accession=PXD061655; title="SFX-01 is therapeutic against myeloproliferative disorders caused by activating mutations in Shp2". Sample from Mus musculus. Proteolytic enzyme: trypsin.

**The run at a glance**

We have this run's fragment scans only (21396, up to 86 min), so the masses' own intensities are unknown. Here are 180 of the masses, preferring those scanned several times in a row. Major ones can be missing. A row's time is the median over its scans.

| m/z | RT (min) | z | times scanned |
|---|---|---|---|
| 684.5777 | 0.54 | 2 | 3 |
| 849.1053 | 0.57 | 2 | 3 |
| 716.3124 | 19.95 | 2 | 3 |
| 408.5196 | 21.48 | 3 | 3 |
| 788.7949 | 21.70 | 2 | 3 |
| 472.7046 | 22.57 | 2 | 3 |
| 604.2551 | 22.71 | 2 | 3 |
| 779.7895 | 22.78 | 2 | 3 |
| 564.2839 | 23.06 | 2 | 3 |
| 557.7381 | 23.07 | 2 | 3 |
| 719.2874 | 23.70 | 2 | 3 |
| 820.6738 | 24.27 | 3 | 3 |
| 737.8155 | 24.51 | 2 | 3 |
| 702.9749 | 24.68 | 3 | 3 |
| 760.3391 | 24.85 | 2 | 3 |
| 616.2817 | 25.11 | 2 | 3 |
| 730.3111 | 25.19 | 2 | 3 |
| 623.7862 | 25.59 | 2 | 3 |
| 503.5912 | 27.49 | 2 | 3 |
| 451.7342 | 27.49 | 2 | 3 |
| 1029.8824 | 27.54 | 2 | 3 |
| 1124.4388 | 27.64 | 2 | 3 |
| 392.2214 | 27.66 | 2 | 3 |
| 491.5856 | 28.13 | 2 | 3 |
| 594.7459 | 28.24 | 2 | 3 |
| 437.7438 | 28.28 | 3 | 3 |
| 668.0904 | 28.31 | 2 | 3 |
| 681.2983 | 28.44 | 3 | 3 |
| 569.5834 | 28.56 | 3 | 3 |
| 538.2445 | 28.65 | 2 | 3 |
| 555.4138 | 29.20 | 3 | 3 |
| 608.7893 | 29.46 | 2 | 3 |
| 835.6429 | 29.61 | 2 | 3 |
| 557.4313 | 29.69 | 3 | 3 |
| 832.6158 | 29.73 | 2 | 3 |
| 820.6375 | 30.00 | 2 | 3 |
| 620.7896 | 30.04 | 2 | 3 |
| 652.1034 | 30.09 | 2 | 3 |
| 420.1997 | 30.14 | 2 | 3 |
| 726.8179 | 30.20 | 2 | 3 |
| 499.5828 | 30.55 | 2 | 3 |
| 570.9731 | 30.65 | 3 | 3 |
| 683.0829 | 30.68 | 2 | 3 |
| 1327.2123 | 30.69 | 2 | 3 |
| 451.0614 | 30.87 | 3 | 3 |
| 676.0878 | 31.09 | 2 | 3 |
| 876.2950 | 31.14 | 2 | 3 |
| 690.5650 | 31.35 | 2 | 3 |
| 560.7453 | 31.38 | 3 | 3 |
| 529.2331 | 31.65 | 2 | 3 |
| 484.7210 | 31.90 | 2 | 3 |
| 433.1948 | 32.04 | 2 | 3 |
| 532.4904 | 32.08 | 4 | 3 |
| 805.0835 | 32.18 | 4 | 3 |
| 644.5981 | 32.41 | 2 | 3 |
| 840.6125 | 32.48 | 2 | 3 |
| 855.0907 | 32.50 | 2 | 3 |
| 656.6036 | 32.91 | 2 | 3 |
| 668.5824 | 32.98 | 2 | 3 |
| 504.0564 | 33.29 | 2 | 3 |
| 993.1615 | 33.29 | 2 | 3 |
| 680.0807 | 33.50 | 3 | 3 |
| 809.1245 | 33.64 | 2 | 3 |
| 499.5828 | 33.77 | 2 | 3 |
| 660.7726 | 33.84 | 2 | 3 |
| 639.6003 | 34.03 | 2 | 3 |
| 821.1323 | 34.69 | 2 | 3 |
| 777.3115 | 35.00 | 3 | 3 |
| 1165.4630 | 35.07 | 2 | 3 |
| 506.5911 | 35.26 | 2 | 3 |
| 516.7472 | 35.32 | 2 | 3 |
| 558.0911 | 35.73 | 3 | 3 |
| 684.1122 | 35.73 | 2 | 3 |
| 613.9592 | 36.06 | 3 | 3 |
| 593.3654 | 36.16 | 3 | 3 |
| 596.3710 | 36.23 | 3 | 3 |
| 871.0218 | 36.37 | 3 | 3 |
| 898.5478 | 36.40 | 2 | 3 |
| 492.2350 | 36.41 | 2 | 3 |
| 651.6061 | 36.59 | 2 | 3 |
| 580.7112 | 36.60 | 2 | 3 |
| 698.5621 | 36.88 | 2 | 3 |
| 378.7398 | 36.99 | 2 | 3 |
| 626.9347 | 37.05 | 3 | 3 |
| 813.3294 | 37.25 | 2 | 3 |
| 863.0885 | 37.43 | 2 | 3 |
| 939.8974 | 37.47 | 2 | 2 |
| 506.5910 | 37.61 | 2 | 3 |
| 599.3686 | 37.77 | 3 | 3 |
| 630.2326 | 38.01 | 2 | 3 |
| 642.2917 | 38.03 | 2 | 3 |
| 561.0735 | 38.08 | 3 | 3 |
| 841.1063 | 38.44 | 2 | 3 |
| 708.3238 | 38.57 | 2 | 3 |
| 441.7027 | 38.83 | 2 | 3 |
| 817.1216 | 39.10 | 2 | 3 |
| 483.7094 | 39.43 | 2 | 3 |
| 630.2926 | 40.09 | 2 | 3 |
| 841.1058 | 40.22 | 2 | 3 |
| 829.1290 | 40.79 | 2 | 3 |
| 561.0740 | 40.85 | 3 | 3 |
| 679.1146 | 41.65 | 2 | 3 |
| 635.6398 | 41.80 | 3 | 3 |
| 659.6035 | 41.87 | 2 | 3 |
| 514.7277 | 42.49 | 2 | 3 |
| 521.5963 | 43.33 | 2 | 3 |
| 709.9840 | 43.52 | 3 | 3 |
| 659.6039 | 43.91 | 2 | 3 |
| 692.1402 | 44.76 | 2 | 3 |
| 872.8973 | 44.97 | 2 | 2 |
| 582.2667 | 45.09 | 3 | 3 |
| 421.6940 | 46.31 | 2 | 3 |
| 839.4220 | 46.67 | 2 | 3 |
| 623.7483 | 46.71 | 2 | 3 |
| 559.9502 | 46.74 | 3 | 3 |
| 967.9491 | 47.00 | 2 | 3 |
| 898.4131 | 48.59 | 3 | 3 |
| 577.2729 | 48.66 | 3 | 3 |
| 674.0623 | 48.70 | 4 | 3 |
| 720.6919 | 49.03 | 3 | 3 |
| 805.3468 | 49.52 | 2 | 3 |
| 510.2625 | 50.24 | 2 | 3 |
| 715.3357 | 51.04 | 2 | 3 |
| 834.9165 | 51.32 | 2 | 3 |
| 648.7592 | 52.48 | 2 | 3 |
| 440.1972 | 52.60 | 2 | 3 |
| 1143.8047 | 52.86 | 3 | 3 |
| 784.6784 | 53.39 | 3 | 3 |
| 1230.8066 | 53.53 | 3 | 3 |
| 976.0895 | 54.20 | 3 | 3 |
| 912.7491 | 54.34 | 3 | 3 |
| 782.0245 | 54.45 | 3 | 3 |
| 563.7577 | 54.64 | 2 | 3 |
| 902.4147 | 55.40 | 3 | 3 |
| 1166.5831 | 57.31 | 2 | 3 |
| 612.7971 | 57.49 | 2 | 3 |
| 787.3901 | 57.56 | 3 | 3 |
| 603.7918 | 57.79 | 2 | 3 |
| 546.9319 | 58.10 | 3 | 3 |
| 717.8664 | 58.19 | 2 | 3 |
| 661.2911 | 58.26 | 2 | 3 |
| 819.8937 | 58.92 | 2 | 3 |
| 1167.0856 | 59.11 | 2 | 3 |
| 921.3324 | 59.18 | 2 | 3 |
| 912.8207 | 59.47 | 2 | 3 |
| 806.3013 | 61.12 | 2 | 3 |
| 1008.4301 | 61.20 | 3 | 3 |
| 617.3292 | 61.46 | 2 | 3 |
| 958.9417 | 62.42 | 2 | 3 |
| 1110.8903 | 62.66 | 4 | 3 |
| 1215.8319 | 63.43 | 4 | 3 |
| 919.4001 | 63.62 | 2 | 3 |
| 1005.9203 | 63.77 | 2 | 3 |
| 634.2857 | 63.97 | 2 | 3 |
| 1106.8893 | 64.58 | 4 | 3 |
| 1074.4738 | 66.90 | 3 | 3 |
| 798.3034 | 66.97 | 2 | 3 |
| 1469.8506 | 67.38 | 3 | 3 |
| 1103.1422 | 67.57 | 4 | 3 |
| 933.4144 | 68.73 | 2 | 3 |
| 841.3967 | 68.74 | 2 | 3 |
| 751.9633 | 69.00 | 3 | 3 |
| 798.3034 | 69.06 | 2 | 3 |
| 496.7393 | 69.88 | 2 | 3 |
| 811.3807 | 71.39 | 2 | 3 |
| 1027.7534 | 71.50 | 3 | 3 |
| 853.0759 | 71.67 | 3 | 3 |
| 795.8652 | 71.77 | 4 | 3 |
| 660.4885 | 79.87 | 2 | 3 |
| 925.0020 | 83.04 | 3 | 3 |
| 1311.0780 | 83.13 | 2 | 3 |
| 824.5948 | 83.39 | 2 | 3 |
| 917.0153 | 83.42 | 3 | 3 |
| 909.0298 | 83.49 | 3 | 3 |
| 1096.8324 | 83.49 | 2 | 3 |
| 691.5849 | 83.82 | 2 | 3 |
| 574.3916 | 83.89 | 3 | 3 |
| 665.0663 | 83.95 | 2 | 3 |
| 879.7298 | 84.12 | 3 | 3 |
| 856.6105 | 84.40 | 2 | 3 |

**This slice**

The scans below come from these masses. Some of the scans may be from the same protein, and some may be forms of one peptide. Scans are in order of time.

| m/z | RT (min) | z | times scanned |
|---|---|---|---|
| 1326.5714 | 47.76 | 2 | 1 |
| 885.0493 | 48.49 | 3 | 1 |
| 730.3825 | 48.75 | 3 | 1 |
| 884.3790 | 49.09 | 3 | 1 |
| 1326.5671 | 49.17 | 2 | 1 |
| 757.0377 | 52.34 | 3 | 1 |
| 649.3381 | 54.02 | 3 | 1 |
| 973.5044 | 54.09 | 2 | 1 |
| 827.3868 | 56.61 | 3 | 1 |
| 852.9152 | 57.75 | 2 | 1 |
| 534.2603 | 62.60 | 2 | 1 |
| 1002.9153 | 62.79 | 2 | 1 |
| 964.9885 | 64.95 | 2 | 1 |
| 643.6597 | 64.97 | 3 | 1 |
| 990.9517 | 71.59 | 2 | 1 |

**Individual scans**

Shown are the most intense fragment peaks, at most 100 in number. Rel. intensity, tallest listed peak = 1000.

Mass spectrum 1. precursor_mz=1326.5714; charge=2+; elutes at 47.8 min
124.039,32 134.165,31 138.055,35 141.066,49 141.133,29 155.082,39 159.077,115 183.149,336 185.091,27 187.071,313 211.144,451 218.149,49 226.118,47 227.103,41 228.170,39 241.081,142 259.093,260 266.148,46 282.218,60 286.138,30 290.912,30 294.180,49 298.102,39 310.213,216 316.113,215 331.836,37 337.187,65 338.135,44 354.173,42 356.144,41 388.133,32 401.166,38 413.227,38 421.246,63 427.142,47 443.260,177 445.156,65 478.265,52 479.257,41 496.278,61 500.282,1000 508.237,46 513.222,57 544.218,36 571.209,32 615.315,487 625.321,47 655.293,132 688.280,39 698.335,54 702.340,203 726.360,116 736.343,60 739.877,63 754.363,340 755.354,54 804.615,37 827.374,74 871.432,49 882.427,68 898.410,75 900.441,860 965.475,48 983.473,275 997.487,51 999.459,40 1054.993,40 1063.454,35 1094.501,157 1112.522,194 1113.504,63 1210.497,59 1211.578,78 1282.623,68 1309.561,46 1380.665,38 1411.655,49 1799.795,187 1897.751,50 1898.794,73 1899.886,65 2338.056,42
Sequences that fit:
  GEEEPLVGSEDEAVET(ph)PTSDGPQAK selected as M+1 | 0.99
From: Leukosialin (Spn, P15702)
Annotated peaks:
ion	m/z
y2	218.149
y4	443.260
y5	500.282
y6	615.315
y7	702.340
y9	900.441
y11	1210.497
y12	1309.561
y18	1897.751
b2	187.071
b3	316.113
b4	445.156
b6	655.293
b7	754.363
b9	898.410
y9-H2O	882.427
y10-H3PO4	983.473
y10-H2O	1063.454
y11-H3PO4	1112.522
y12-H3PO4	1211.578
y13-H3PO4	1282.623
y14-H3PO4	1411.655
y18-H3PO4	1799.795
y21-H3PO4++	1054.993
b3-H2O	298.102
b4-H2O	427.142
b7-H2O	736.343
a2	159.077
int(GP)	155.082
int(PL-CO)	183.149
int(PL)	211.144
int(PQ)	226.118
int(EP)	227.103
int(EE-H2O)	241.081
int(EE)	259.093
int(PTS)	286.138
int(PLV)	310.213
int(EEP-H2O)	338.135
int(EEP)	356.144
int(EEE)	388.133
int(PTSD)	401.166

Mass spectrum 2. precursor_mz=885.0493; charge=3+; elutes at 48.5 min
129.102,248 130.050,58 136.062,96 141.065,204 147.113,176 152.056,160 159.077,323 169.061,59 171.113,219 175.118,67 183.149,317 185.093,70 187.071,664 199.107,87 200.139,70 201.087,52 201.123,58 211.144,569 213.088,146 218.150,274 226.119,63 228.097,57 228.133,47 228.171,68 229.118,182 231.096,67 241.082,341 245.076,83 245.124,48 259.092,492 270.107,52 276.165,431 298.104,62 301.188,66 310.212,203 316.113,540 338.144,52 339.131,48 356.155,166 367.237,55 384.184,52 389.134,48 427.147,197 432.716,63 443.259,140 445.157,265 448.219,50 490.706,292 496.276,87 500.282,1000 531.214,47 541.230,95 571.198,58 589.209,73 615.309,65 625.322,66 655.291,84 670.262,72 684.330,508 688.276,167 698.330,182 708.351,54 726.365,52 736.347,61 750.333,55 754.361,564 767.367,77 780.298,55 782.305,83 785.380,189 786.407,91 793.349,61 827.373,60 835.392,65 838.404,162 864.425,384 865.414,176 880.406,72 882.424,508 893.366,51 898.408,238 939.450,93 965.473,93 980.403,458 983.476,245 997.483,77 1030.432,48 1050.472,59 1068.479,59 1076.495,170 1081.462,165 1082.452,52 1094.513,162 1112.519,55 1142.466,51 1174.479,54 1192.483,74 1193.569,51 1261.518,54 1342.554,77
Sequences that fit:
  GEEEPLVGSEDEAVETPTS(ph)DGPQAK selected as M+2 | 0.98
From: Leukosialin (Spn, P15702)
Annotated peaks:
ion	m/z
y1	147.113
y2	218.150
y4	443.259
y5	500.282
y6	615.309
y7	782.305
y9	980.403
y9++	490.706
y10	1081.462
y10++	541.230
b2	187.071
b3	316.113
b4	445.157
b6	655.291
b7	754.361
b9	898.408
b13	1342.554
y1-H2O	129.102
y2-H2O	200.139
y2-NH3	201.123
y7-H3PO4	684.330
y8-H3PO4	785.380
y9-H3PO4	882.424
y10-H3PO4	983.476
y11-H3PO4	1112.519
y11-H2O	1192.483
b2-H2O	169.061
b3-H2O	298.104
b4-H2O	427.147
b7-H2O	736.347
b9-H2O	880.406
a2	159.077
a7	726.365
int(AV)	171.113
int(PL-CO)	183.149
int(TP)	199.107
int(EA)	201.087
int(PL)	211.144
int(ET-H2O)	213.088
int(PQ)	226.119
int(VE)	229.118
int(ET)	231.096
int(EE-H2O)	241.082
int(ED)	245.076
int(EE)	259.092
int(DGP)	270.107
int(PLV)	310.212

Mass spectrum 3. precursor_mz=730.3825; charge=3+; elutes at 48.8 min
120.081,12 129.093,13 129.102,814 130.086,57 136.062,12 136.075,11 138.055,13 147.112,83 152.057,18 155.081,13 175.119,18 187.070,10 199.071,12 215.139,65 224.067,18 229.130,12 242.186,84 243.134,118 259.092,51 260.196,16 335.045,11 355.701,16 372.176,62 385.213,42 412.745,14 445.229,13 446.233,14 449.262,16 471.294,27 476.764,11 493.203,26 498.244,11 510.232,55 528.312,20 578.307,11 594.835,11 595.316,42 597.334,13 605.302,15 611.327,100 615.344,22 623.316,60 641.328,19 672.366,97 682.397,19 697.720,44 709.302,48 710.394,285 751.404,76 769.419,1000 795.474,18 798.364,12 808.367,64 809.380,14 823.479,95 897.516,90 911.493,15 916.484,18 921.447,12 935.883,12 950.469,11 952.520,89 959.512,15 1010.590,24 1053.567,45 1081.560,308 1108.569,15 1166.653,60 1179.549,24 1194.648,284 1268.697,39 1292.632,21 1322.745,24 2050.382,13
Sequences that fit:
  SRQGS(ph)LVLEELKPGSGPNLK | 0.55
  S(ph)RQGSLVLEELKPGSGPNLK | 0.45
The peaks do not settle the modification site.
From: Leukosialin (Spn, P15702)
Annotated peaks (first sequence):
ion	m/z
y1	147.112
y2	260.196
y4	471.294
y5	528.312
y6	615.344
y7	672.366
y8	769.419
y8++	385.213
y9	897.516
y9++	449.262
y10	1010.590
y12	1268.697
b6	709.302
b7	808.367
b8	921.447
b10	1179.549
b11	1292.632
y1-H2O	129.102
y1-NH3	130.086
y2-H2O	242.186
y6-H2O	597.334
y8-H2O	751.404
b5-H3PO4	498.244
b6-H3PO4	611.327
b7-H3PO4	710.394
b7-H3PO4++	355.701
b8-H3PO4	823.479
b9-H3PO4	952.520
b9-H3PO4++	476.764
b10-H3PO4	1081.560
b11-H3PO4	1194.648
b12-H3PO4	1322.745
b18-H3PO4++	916.484
prec-H3PO4+++	697.720
int(PG)	155.081
int(LE-CO)	215.139
int(LE)	243.134
int(EE)	259.092
int(LEE)	372.176
int(PGSGPN)	510.232

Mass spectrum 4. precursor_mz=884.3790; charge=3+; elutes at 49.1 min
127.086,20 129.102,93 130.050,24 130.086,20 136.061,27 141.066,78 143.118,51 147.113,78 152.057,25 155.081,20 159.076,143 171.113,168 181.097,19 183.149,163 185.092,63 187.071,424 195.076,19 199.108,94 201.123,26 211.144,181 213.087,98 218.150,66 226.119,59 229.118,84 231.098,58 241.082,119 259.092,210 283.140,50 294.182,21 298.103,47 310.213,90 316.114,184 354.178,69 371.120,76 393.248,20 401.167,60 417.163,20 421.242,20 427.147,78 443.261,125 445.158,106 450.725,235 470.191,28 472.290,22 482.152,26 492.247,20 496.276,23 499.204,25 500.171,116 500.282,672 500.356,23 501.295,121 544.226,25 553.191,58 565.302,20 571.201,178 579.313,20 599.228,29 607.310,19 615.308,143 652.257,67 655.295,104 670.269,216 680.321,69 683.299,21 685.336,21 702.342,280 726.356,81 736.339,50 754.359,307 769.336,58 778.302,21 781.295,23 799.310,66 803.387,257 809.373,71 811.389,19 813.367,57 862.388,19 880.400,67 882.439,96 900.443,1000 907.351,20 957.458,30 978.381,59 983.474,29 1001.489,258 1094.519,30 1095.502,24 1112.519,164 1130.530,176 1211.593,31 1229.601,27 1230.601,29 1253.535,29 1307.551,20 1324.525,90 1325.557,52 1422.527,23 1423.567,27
Sequences that fit:
  GEEEPLVGS(ph)EDEAVETPTSDGPQAK | 0.99
From: Leukosialin (Spn, P15702)
Annotated peaks:
ion	m/z
y1	147.113
y2	218.150
y4	443.261
y5	500.282
y6	615.308
y7	702.342
y8	803.387
y9	900.443
y9++	450.725
y10	1001.489
y11	1130.530
y12	1229.601
b2	187.071
b3	316.114
b4	445.158
b6	655.295
b7	754.359
b8	811.389
b9	978.381
b13	1422.527
y1-H2O	129.102
y1-NH3	130.086
y2-NH3	201.123
y9-H2O	882.439
y10-H2O	983.474
y10-H2O++	492.247
y11-H2O	1112.519
y12-H2O	1211.593
b3-H2O	298.103
b4-H2O	427.147
b9-H3PO4	880.400
a2	159.076
a4	417.163
int(GP-CO)	127.086
int(AV-CO)	143.118
int(GP)	155.081
int(AV)	171.113
int(TP-H2O)	181.097
int(PL-CO)	183.149
int(TP)	199.108
int(PL)	211.144
int(ET-H2O)	213.087
int(PQ)	226.119
int(VE)	229.118
int(ET)	231.098
int(EE-H2O)	241.082
int(EE)	259.092
int(GPQ)	283.140
int(PLV)	310.213
int(GPQA)	354.178
int(PTSD)	401.167
y12 iso1	1230.601

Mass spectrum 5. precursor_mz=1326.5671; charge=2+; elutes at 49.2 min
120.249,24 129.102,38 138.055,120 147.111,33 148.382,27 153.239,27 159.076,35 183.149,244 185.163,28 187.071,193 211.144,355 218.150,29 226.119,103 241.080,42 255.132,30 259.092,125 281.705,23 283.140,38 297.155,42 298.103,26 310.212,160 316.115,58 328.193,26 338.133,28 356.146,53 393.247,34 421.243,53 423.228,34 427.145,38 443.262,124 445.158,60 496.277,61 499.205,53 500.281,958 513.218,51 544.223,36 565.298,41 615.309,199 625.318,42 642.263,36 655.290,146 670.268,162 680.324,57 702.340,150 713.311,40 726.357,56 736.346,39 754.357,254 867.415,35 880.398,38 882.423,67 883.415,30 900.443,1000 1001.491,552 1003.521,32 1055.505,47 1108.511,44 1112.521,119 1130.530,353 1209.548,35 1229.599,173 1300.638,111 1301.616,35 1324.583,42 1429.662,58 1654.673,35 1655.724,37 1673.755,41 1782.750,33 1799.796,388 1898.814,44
Sequences that fit:
  GEEEPLVGS(ph)EDEAVETPTSDGPQAK selected as M+1 | 0.99
From: Leukosialin (Spn, P15702)
Annotated peaks:
ion	m/z
y1	147.111
y2	218.150
y4	443.262
y5	500.281
y6	615.309
y7	702.340
y9	900.443
y10	1001.491
y11	1130.530
y12	1229.599
y13	1300.638
y14	1429.662
y16	1673.755
b2	187.071
b3	316.115
b4	445.158
b6	655.290
b7	754.357
y1-H2O	129.102
y9-H2O	882.423
y9-NH3	883.415
y11-H2O	1112.521
y16-H2O	1655.724
y18-H3PO4	1799.796
b3-H2O	298.103
b4-H2O	427.145
b7-H2O	736.346
b9-H3PO4	880.398
a2	159.076
int(PL-CO)	183.149
int(PL)	211.144
int(PQ)	226.119
int(EE-H2O)	241.080
int(EE)	259.092
int(GPQ)	283.140
int(PQA)	297.155
int(PLV)	310.212
int(EEP-H2O)	338.133
int(EEP)	356.146

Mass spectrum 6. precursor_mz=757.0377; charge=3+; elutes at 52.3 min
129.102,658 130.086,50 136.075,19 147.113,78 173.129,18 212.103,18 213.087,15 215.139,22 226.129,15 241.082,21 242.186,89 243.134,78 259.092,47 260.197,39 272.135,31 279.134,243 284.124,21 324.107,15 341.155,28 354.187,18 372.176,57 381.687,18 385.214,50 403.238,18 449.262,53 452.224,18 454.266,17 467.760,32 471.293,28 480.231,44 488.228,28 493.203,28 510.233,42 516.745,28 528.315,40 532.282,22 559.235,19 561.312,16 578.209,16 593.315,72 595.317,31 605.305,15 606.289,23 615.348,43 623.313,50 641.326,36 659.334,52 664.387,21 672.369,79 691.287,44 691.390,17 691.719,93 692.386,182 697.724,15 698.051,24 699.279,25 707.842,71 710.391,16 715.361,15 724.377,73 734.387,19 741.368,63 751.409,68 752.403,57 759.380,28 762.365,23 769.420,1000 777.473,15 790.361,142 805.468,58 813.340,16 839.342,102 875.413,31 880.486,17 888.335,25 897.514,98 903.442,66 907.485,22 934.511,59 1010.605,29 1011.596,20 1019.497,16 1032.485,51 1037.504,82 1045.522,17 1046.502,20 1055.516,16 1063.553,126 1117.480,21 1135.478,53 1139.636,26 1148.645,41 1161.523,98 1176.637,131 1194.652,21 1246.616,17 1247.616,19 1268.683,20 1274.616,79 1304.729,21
Sequences that fit:
  S(ph)RQGS(ph)LVLEELKPGSGPNLK | 0.99
From: Leukosialin (Spn, P15702)
Annotated peaks:
ion	m/z
y1	147.113
y2	260.197
y4	471.293
y5	528.315
y6	615.348
y7	672.369
y8	769.420
y8++	385.214
y9	897.514
y9++	449.262
y10	1010.605
y11	1139.636
y12	1268.683
y13++	691.390
b2	324.107
b7	888.335
y1-H2O	129.102
y1-NH3	130.086
y2-H2O	242.186
y4-NH3	454.266
y8-H2O	751.409
y8-NH3	752.403
y9-NH3	880.486
b2-H3PO4	226.129
b3-H3PO4	354.187
b5-H3PO4	578.209
b6-H3PO4	691.287
b7-H3PO4	790.361
b8-H3PO4	903.442
b8-H3PO4++	452.224
b9-H3PO4	1032.485
b9-H3PO4++	516.745
b10-H3PO4	1161.523
b11-H3PO4	1274.616
prec-H3PO4+++	724.377
int(PN)	212.103
int(LE-CO)	215.139
int(EE-H2O)	241.082
int(LE)	243.134
int(EE)	259.092
int(LEE)	372.176
int(PGSGPN)	510.233

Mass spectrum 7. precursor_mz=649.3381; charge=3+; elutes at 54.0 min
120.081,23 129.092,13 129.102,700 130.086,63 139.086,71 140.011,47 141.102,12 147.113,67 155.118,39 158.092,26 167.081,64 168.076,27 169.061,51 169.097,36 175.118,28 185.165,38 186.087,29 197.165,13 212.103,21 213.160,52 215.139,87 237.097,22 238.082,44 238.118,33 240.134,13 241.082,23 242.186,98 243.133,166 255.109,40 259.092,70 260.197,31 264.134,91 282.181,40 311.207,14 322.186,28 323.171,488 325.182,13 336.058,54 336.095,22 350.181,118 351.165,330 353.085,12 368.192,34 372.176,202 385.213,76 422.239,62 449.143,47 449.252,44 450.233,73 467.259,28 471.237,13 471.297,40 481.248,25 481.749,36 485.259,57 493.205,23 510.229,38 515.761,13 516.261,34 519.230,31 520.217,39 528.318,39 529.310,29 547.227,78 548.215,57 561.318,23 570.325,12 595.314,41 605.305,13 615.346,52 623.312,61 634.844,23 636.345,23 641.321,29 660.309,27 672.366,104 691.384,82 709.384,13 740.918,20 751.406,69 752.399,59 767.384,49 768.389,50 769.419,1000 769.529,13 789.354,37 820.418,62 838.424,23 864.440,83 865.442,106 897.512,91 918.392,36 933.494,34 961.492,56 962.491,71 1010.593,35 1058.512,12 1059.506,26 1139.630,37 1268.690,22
Relative to scan 6, this peptide measures about 323.10 Da lighter. Recurring here: that scan's y7, y8, y8++, y9, y10, y11, y12 and y13++.
Sequences that fit:
  QGS(ph)LVLEELKPGSGPNLK | 0.99
From: Leukosialin (Spn, P15702)
Annotated peaks:
ion	m/z
y1	147.113
y2	260.197
y4	471.297
y5	528.318
y6	615.346
y7	672.366
y8	769.419
y8++	385.213
y9	897.512
y10	1010.593
y11	1139.630
y11++	570.325
y12	1268.690
y12++	634.844
y13++	691.384
y14++	740.918
b2	186.087
b3	353.085
y1-H2O	129.102
y1-NH3	130.086
y2-H2O	242.186
y8-H2O	751.406
y8-NH3	752.399
y11-H2O++	561.318
b2-H2O	168.076
b2-NH3	169.061
b3-H3PO4	255.109
b3-NH3	336.058
b4-H3PO4	368.192
b4-NH3	449.143
b5-H3PO4	467.259
b5-H2O	547.227
b5-NH3	548.215
b6-H2O	660.309
b7-H3PO4	709.384
b7-H2O	789.354
b8-H3PO4	838.424
b8-H2O	918.392
a2	158.092
int(LEE)	372.176
int(LEEL)	485.259
int(PGSGPN)	510.229

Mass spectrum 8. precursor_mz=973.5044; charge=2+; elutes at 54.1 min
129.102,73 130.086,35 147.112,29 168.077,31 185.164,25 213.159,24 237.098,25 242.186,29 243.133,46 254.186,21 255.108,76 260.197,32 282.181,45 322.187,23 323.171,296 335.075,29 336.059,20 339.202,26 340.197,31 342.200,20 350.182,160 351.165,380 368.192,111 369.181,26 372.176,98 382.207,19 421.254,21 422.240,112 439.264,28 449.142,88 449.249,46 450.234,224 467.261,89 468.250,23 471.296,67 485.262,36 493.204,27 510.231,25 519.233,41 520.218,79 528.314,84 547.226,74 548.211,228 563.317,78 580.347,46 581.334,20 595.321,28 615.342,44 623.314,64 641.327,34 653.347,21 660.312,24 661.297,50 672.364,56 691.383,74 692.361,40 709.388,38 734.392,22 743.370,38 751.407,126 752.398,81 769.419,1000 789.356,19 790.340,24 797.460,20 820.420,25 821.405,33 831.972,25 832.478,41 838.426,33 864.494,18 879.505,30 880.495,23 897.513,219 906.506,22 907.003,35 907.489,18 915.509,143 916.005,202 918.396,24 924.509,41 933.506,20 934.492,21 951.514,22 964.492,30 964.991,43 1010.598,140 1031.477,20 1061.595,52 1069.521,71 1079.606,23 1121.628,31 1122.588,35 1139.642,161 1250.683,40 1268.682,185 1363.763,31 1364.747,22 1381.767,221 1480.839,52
Same neutral mass as scan 7, in a different charge state and at about the same time. The peaks in common include scan 7's y6, y7, y8, y9, y10, y11, y12 and y13++.
Sequences that fit:
  QGS(ph)LVLEELKPGSGPNLK | 0.99
From: Leukosialin (Spn, P15702)
Annotated peaks:
ion	m/z
y1	147.112
y2	260.197
y4	471.296
y5	528.314
y6	615.342
y7	672.364
y8	769.419
y9	897.513
y10	1010.598
y11	1139.642
y12	1268.682
y13	1381.767
y13++	691.383
y14	1480.839
y15++	797.460
y1-H2O	129.102
y1-NH3	130.086
y2-H2O	242.186
y8-H2O	751.407
y8-NH3	752.398
y9-H2O	879.505
y9-NH3	880.495
y11-H2O	1121.628
y12-H2O	1250.683
y13-H2O	1363.763
y13-NH3	1364.747
y16-H3PO4++	831.972
b2-H2O	168.077
b3-H3PO4	255.108
b3-H2O	335.075
b3-NH3	336.059
b4-H3PO4	368.192
b4-NH3	449.142
b5-H3PO4	467.261
b5-H2O	547.226
b5-NH3	548.211
b6-H3PO4	580.347
b6-H2O	660.312
b6-NH3	661.297
b7-H3PO4	709.388
b7-H2O	789.356
b7-NH3	790.340
b8-H3PO4	838.426
b8-H2O	918.396
b9-H3PO4	951.514
b9-H2O	1031.477
b10-H3PO4	1079.606
prec-H3PO4++	924.509
prec-H2O++	964.492
prec-NH3++	964.991
int(LV-CO)	185.164
int(LV)	213.159
int(LE)	243.133
int(VLE)	342.200
int(LEE)	372.176
int(GPNL)	382.207
int(LEEL)	485.262
int(PGSGPN)	510.231
y16-H3PO4++ iso1	832.478

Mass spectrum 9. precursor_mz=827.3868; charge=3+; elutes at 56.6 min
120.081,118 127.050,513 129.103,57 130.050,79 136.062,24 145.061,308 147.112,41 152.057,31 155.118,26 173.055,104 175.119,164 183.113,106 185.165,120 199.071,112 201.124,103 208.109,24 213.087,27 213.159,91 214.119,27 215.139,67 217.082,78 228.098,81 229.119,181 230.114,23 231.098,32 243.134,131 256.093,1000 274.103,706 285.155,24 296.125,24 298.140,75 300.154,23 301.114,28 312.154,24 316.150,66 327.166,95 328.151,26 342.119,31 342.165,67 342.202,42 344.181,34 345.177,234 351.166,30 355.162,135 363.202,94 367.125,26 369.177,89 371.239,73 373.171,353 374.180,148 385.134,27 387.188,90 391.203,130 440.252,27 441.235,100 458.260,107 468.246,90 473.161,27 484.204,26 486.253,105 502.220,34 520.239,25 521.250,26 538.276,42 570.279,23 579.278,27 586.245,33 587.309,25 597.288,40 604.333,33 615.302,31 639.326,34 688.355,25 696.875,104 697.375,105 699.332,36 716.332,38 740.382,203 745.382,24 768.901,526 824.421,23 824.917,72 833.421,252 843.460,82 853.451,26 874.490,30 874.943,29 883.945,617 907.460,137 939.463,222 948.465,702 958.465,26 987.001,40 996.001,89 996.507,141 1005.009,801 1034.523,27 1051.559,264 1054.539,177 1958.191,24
Sequences that fit:
  GSEVLETEGSGQRPTLTTFFS(ph)R selected as M+1 | 0.98
From: Leukosialin (Spn, P15702)
Annotated peaks:
ion	m/z
y1	175.119
y2	342.119
b2	145.061
b3	274.103
b4	373.171
b5	486.253
b6	615.302
b7	716.332
b19++	996.001
y3-H3PO4	391.203
y4-H3PO4	538.276
y5-H3PO4	639.326
y6-H3PO4	740.382
y7-H3PO4	853.451
y9-H3PO4	1051.559
y10-H3PO4++	604.333
y12-H3PO4++	696.875
y14-H3PO4++	768.901
y15-H3PO4++	833.421
y16-H3PO4++	883.945
y17-H3PO4++	948.465
y18-H3PO4++	1005.009
y19-H3PO4++	1054.539
b2-H2O	127.050
b3-H2O	256.093
b4-H2O	355.162
b5-H2O	468.246
b6-H2O	597.288
b19-H2O++	987.001
a4	345.177
a5	458.260
a7	688.355
int(VL-CO)	185.165
int(SE-H2O)	199.071
int(EV-CO)	201.124
int(ET-H2O)	213.087
int(VL)	213.159
int(TL)	215.139
int(SE)	217.082
int(EV)	229.119
int(ET)	231.098
int(LE)	243.134
int(SEV-H2O)	298.140
int(SEV)	316.150
int(EVL)	342.202
int(LET)	344.181
immonium F	120.081
y12-H3PO4++ iso1	697.375
b19++ iso1	996.507

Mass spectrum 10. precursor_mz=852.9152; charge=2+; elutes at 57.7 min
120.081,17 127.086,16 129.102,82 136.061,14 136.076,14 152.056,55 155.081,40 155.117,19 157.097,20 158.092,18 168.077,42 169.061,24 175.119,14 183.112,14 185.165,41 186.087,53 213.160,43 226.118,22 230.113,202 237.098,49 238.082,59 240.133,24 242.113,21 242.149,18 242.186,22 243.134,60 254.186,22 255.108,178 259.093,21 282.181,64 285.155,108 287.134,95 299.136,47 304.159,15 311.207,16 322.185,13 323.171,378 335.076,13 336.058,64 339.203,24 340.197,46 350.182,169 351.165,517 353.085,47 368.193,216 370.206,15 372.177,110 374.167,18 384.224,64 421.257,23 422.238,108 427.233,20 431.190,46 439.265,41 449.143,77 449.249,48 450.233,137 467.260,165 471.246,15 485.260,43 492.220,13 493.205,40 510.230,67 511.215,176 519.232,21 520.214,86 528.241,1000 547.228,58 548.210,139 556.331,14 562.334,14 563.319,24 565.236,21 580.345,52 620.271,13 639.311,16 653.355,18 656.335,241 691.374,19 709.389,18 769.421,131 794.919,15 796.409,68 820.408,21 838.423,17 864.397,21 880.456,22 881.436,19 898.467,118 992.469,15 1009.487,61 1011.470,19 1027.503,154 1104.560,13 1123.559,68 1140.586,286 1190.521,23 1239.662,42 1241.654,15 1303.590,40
Against scan 7, the neutral mass is about 241.18 Da lighter. Recurring here: that scan's b2 and b3. Moved by the same mass: scan 7's y5 to 287.134 (y3 here), y6 to 374.167 (y4 here), y7 to 431.190 (y5 here), y8 to 528.241 (y6 here), y9 to 656.335 (y7 here).
Sequences that fit:
  QGS(ph)LVLEELKPGSGPN | 0.99
From: Leukosialin (Spn, P15702)
Annotated peaks:
ion	m/z
y2	230.113
y3	287.134
y4	374.167
y5	431.190
y6	528.241
y7	656.335
y8	769.421
y9	898.467
y10	1027.503
y11	1140.586
y12	1239.662
b2	186.087
b3	353.085
b5	565.236
y6-H2O	510.230
y6-NH3	511.215
y7-NH3	639.311
y9-H2O	880.456
y9-NH3	881.436
y10-H2O	1009.487
y11-NH3	1123.559
b2-H2O	168.077
b2-NH3	169.061
b3-H3PO4	255.108
b3-H2O	335.076
b3-NH3	336.058
b4-H3PO4	368.193
b4-NH3	449.143
b5-H3PO4	467.260
b5-H2O	547.228
b5-NH3	548.210
b6-H3PO4	580.345
b7-H3PO4	709.389
b8-H3PO4	838.423
a2	158.092
int(PG-CO)	127.086
int(PG)	155.081
int(LV-CO)	185.165
int(LV)	213.160
int(PGS)	242.113
int(LK)	242.186
int(LE)	243.134
int(EE)	259.093
int(PGSG)	299.136
int(KPGS)	370.206
int(LEE)	372.177
int(VLEE)	471.246
int(LEEL)	485.260

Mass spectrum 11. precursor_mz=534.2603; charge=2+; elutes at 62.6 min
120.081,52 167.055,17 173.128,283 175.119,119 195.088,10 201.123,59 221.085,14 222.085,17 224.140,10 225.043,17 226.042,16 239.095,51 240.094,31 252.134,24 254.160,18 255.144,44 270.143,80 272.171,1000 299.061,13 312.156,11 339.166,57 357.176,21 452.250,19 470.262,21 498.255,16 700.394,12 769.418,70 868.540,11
Sequences that fit:
  SLS(ph)SLLDPR | 0.95
From: Transmembrane protein 71 (Tmem71, Q149F5)
Annotated peaks:
ion	m/z
y1	175.119
y2	272.171
y6	700.394
b2	201.123
y2-H2O	254.160
y2-NH3	255.144
y7-H3PO4	769.418
b3-H3PO4	270.143
b4-H3PO4	357.176
b5-H3PO4	470.262
a2	173.128

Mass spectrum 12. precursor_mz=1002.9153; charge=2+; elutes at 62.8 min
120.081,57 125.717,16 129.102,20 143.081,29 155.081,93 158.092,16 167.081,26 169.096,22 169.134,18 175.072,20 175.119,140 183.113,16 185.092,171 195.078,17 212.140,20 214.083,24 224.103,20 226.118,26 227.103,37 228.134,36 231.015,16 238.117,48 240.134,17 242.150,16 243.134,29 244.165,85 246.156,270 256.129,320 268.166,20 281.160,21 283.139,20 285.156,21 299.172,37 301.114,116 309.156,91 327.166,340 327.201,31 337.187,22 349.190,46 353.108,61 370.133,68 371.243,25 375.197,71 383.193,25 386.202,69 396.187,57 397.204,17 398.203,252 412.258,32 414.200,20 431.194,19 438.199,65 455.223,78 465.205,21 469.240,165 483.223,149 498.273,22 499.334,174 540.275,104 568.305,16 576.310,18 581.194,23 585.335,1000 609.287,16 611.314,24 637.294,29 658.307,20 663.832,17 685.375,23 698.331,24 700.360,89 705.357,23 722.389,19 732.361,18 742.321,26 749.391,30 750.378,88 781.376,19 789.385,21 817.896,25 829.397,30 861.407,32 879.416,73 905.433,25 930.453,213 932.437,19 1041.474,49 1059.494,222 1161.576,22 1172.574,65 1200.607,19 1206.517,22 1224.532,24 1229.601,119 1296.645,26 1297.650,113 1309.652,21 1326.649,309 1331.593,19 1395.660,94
Sequences that fit:
  SSGS(ph)LS(ph)PGLETEDPLEAR | 0.85
  SS(ph)GSLS(ph)PGLETEDPLEAR | 0.05
  S(ph)SGSLS(ph)PGLETEDPLEAR | 0.05
The peaks do not settle the modification site.
From: 182 kDa tankyrase-1-binding protein (Tnks1bp1, P58871)
Annotated peaks (first sequence):
ion	m/z
y1	175.119
y2	246.156
y3	375.197
y5	585.335
y6	700.360
y7	829.397
y8	930.453
y9	1059.494
y10	1172.574
y11	1229.601
y12	1326.649
y12++	663.832
b2	175.072
y1-NH3	158.092
y5-NH3	568.305
y9-H2O	1041.474
y13-H3PO4	1395.660
y13-H3PO4++	698.331
b3-H2O	214.083
b4-H3PO4	301.114
b5-H3PO4	414.200
b6-H3PO4	581.194
int(PG)	155.081
int(LE)	243.134
int(PGL)	268.166

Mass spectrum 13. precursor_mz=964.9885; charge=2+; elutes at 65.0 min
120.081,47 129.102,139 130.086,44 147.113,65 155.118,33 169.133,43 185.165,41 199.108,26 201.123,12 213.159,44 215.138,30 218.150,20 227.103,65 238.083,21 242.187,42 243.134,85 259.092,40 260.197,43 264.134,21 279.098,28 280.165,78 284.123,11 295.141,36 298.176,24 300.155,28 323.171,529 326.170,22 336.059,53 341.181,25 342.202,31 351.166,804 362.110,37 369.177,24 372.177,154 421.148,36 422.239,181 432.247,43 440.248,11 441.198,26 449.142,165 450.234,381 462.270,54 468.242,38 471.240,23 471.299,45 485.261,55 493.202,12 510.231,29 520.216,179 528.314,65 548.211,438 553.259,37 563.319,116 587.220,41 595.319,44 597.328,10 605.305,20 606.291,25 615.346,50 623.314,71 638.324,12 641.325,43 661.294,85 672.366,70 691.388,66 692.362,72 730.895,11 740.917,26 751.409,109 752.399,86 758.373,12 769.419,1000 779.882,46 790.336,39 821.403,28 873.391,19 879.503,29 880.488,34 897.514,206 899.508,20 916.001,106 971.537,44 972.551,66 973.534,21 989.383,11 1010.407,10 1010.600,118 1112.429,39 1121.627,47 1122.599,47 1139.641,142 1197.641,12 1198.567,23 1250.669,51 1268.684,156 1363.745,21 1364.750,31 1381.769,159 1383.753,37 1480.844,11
Against scan 7, the neutral mass is about 17.03 Da lighter. Shared peaks include scan 7's y7, y8, y9, y10, y11, y12, y13++ and y14++. Moved by the same mass: scan 7's b3 to 336.059.
Sequences that fit:
  (pyro)-QGS(ph)LVLEELKPGSGPNLK | 0.99
From: Leukosialin (Spn, P15702)
Annotated peaks:
ion	m/z
y1	147.113
y2	260.197
y5	528.314
y6	615.346
y7	672.366
y8	769.419
y9	897.514
y10	1010.600
y11	1139.641
y12	1268.684
y13	1381.769
y13++	691.388
y14	1480.844
y14++	740.917
b3	336.059
b4	449.142
b5	548.211
b6	661.294
b7	790.336
y1-H2O	129.102
y1-NH3	130.086
y2-H2O	242.187
y8-H2O	751.409
y8-NH3	752.399
y9-H2O	879.503
y9-NH3	880.488
y11-H2O	1121.627
y12-H2O	1250.669
y13-NH3	1364.750
b3-H3PO4	238.083
b4-H3PO4	351.166
b5-H3PO4	450.234
b6-H3PO4	563.319
b7-H3PO4	692.362
b8-H3PO4	821.403
a4	421.148
a5	520.216
prec-H3PO4++	916.001
int(LV-CO)	185.165
int(LV)	213.159
int(LE-CO)	215.138
int(LE)	243.134
int(EE)	259.092
int(VLE)	342.202
int(LEE)	372.177
int(LEEL)	485.261
int(PGSGPN)	510.231

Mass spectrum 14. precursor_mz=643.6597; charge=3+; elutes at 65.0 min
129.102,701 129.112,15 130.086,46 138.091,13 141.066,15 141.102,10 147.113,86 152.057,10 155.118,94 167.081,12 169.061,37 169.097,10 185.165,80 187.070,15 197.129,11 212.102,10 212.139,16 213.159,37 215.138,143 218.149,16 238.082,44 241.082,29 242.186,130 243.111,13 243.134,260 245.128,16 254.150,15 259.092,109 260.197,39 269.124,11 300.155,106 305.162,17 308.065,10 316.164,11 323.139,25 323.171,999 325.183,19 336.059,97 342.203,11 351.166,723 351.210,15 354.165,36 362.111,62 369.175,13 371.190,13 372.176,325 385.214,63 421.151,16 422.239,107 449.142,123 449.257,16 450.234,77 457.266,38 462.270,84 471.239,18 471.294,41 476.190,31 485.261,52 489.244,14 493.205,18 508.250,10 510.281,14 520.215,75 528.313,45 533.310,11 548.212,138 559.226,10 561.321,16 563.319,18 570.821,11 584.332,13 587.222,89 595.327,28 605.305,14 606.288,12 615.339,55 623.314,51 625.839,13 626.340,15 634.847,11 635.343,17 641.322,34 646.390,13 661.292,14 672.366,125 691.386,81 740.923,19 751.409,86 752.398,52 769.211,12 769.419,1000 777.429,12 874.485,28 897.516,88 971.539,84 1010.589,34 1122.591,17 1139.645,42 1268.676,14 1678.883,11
The same neutral mass as scan 13, in a different charge state and at about the same time. Recurring here: scan 13's y7, y8, y9, y10, y11, y12, y13++ and y14++.
Sequences that fit:
  (pyro)-QGS(ph)LVLEELKPGSGPNLK | 0.99
From: Leukosialin (Spn, P15702)
Annotated peaks:
ion	m/z
y1	147.113
y2	260.197
y4	471.294
y5	528.313
y6	615.339
y7	672.366
y8	769.419
y8++	385.214
y9	897.516
y9++	449.257
y10	1010.589
y11	1139.645
y12	1268.676
y12++	634.847
y13++	691.386
y14++	740.923
b2	169.061
b3	336.059
b4	449.142
b5	548.212
b6	661.292
y1-H2O	129.102
y1-NH3	130.086
y2-H2O	242.186
y8-H2O	751.409
y8-NH3	752.398
y11-H2O++	561.321
y12-H2O++	625.839
y12-NH3++	626.340
b3-H3PO4	238.082
b4-H3PO4	351.166
b5-H3PO4	450.234
b6-H3PO4	563.319
a2	141.066
a3	308.065
a4	421.151
a5	520.215
int(LV-CO)	185.165
int(PN)	212.102
int(LV)	213.159
int(LE-CO)	215.138
int(EE-H2O)	241.082
int(LE)	243.134
int(EE)	259.092
int(GPN)	269.124
int(VLE)	342.203
int(LEE-H2O)	354.165
int(LEE)	372.176
int(LEEL)	485.261
y12++ iso1	635.343

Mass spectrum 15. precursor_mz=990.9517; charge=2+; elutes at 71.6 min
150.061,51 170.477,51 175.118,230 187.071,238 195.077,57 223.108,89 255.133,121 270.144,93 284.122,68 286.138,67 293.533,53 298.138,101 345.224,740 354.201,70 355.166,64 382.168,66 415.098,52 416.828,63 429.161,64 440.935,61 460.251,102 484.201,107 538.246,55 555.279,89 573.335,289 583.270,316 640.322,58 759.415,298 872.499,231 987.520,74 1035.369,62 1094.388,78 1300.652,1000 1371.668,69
Sequences that fit:
  GEVDS(ph)LPSEDLWLDGIR | 0.99
From: Transmembrane protein 71 (Tmem71, Q149F5)
Annotated peaks:
ion	m/z
y1	175.118
y3	345.224
y4	460.251
y5	573.335
y6	759.415
y7	872.499
y8	987.520
y11	1300.652
b2	187.071
b3	286.138
b6-H3PO4	583.270
int(PSED)	429.161

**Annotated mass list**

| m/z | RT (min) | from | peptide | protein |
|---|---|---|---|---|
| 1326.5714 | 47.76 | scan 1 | GEEEPLVGSEDEAVET(ph)PTSDGPQAK selected as M+1 | Spn |
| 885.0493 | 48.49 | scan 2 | GEEEPLVGSEDEAVETPTS(ph)DGPQAK selected as M+2 | Spn |
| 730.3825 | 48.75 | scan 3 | SRQGS(ph)LVLEELKPGSGPNLK (site uncertain) | Spn |
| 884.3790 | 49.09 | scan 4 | GEEEPLVGS(ph)EDEAVETPTSDGPQAK | Spn |
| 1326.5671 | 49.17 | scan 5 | GEEEPLVGS(ph)EDEAVETPTSDGPQAK selected as M+1 | Spn |
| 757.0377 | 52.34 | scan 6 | S(ph)RQGS(ph)LVLEELKPGSGPNLK | Spn |
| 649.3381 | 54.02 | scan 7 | QGS(ph)LVLEELKPGSGPNLK | Spn |
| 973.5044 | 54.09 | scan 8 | QGS(ph)LVLEELKPGSGPNLK | Spn |
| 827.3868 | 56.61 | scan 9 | GSEVLETEGSGQRPTLTTFFS(ph)R selected as M+1 | Spn |
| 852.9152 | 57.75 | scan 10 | QGS(ph)LVLEELKPGSGPN | Spn |
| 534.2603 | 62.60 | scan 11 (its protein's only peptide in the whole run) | SLS(ph)SLLDPR | Tmem71 (rests on one peptide) |
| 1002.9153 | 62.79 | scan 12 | SSGS(ph)LS(ph)PGLETEDPLEAR (site uncertain) | Tnks1bp1 |
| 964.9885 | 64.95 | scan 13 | (pyro)-QGS(ph)LVLEELKPGSGPNLK | Spn |
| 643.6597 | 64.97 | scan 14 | (pyro)-QGS(ph)LVLEELKPGSGPNLK | Spn |
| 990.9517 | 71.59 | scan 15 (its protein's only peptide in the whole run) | GEVDS(ph)LPSEDLWLDGIR | Tmem71 (rests on one peptide) |

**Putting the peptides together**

- Scans 1, 2, 3, 4, 5, 6, 7, 8, 9, 10, 13 and 14: 5 peptides of Leukosialin (Spn, P15702). These scans cover residues 319-340 and 343-387 of its 395 residues.
- Scans 11 and 15: 2 peptides of Transmembrane protein 71 (Tmem71, Q149F5). These scans cover residues 116-124 and 136-152 of its 287 residues.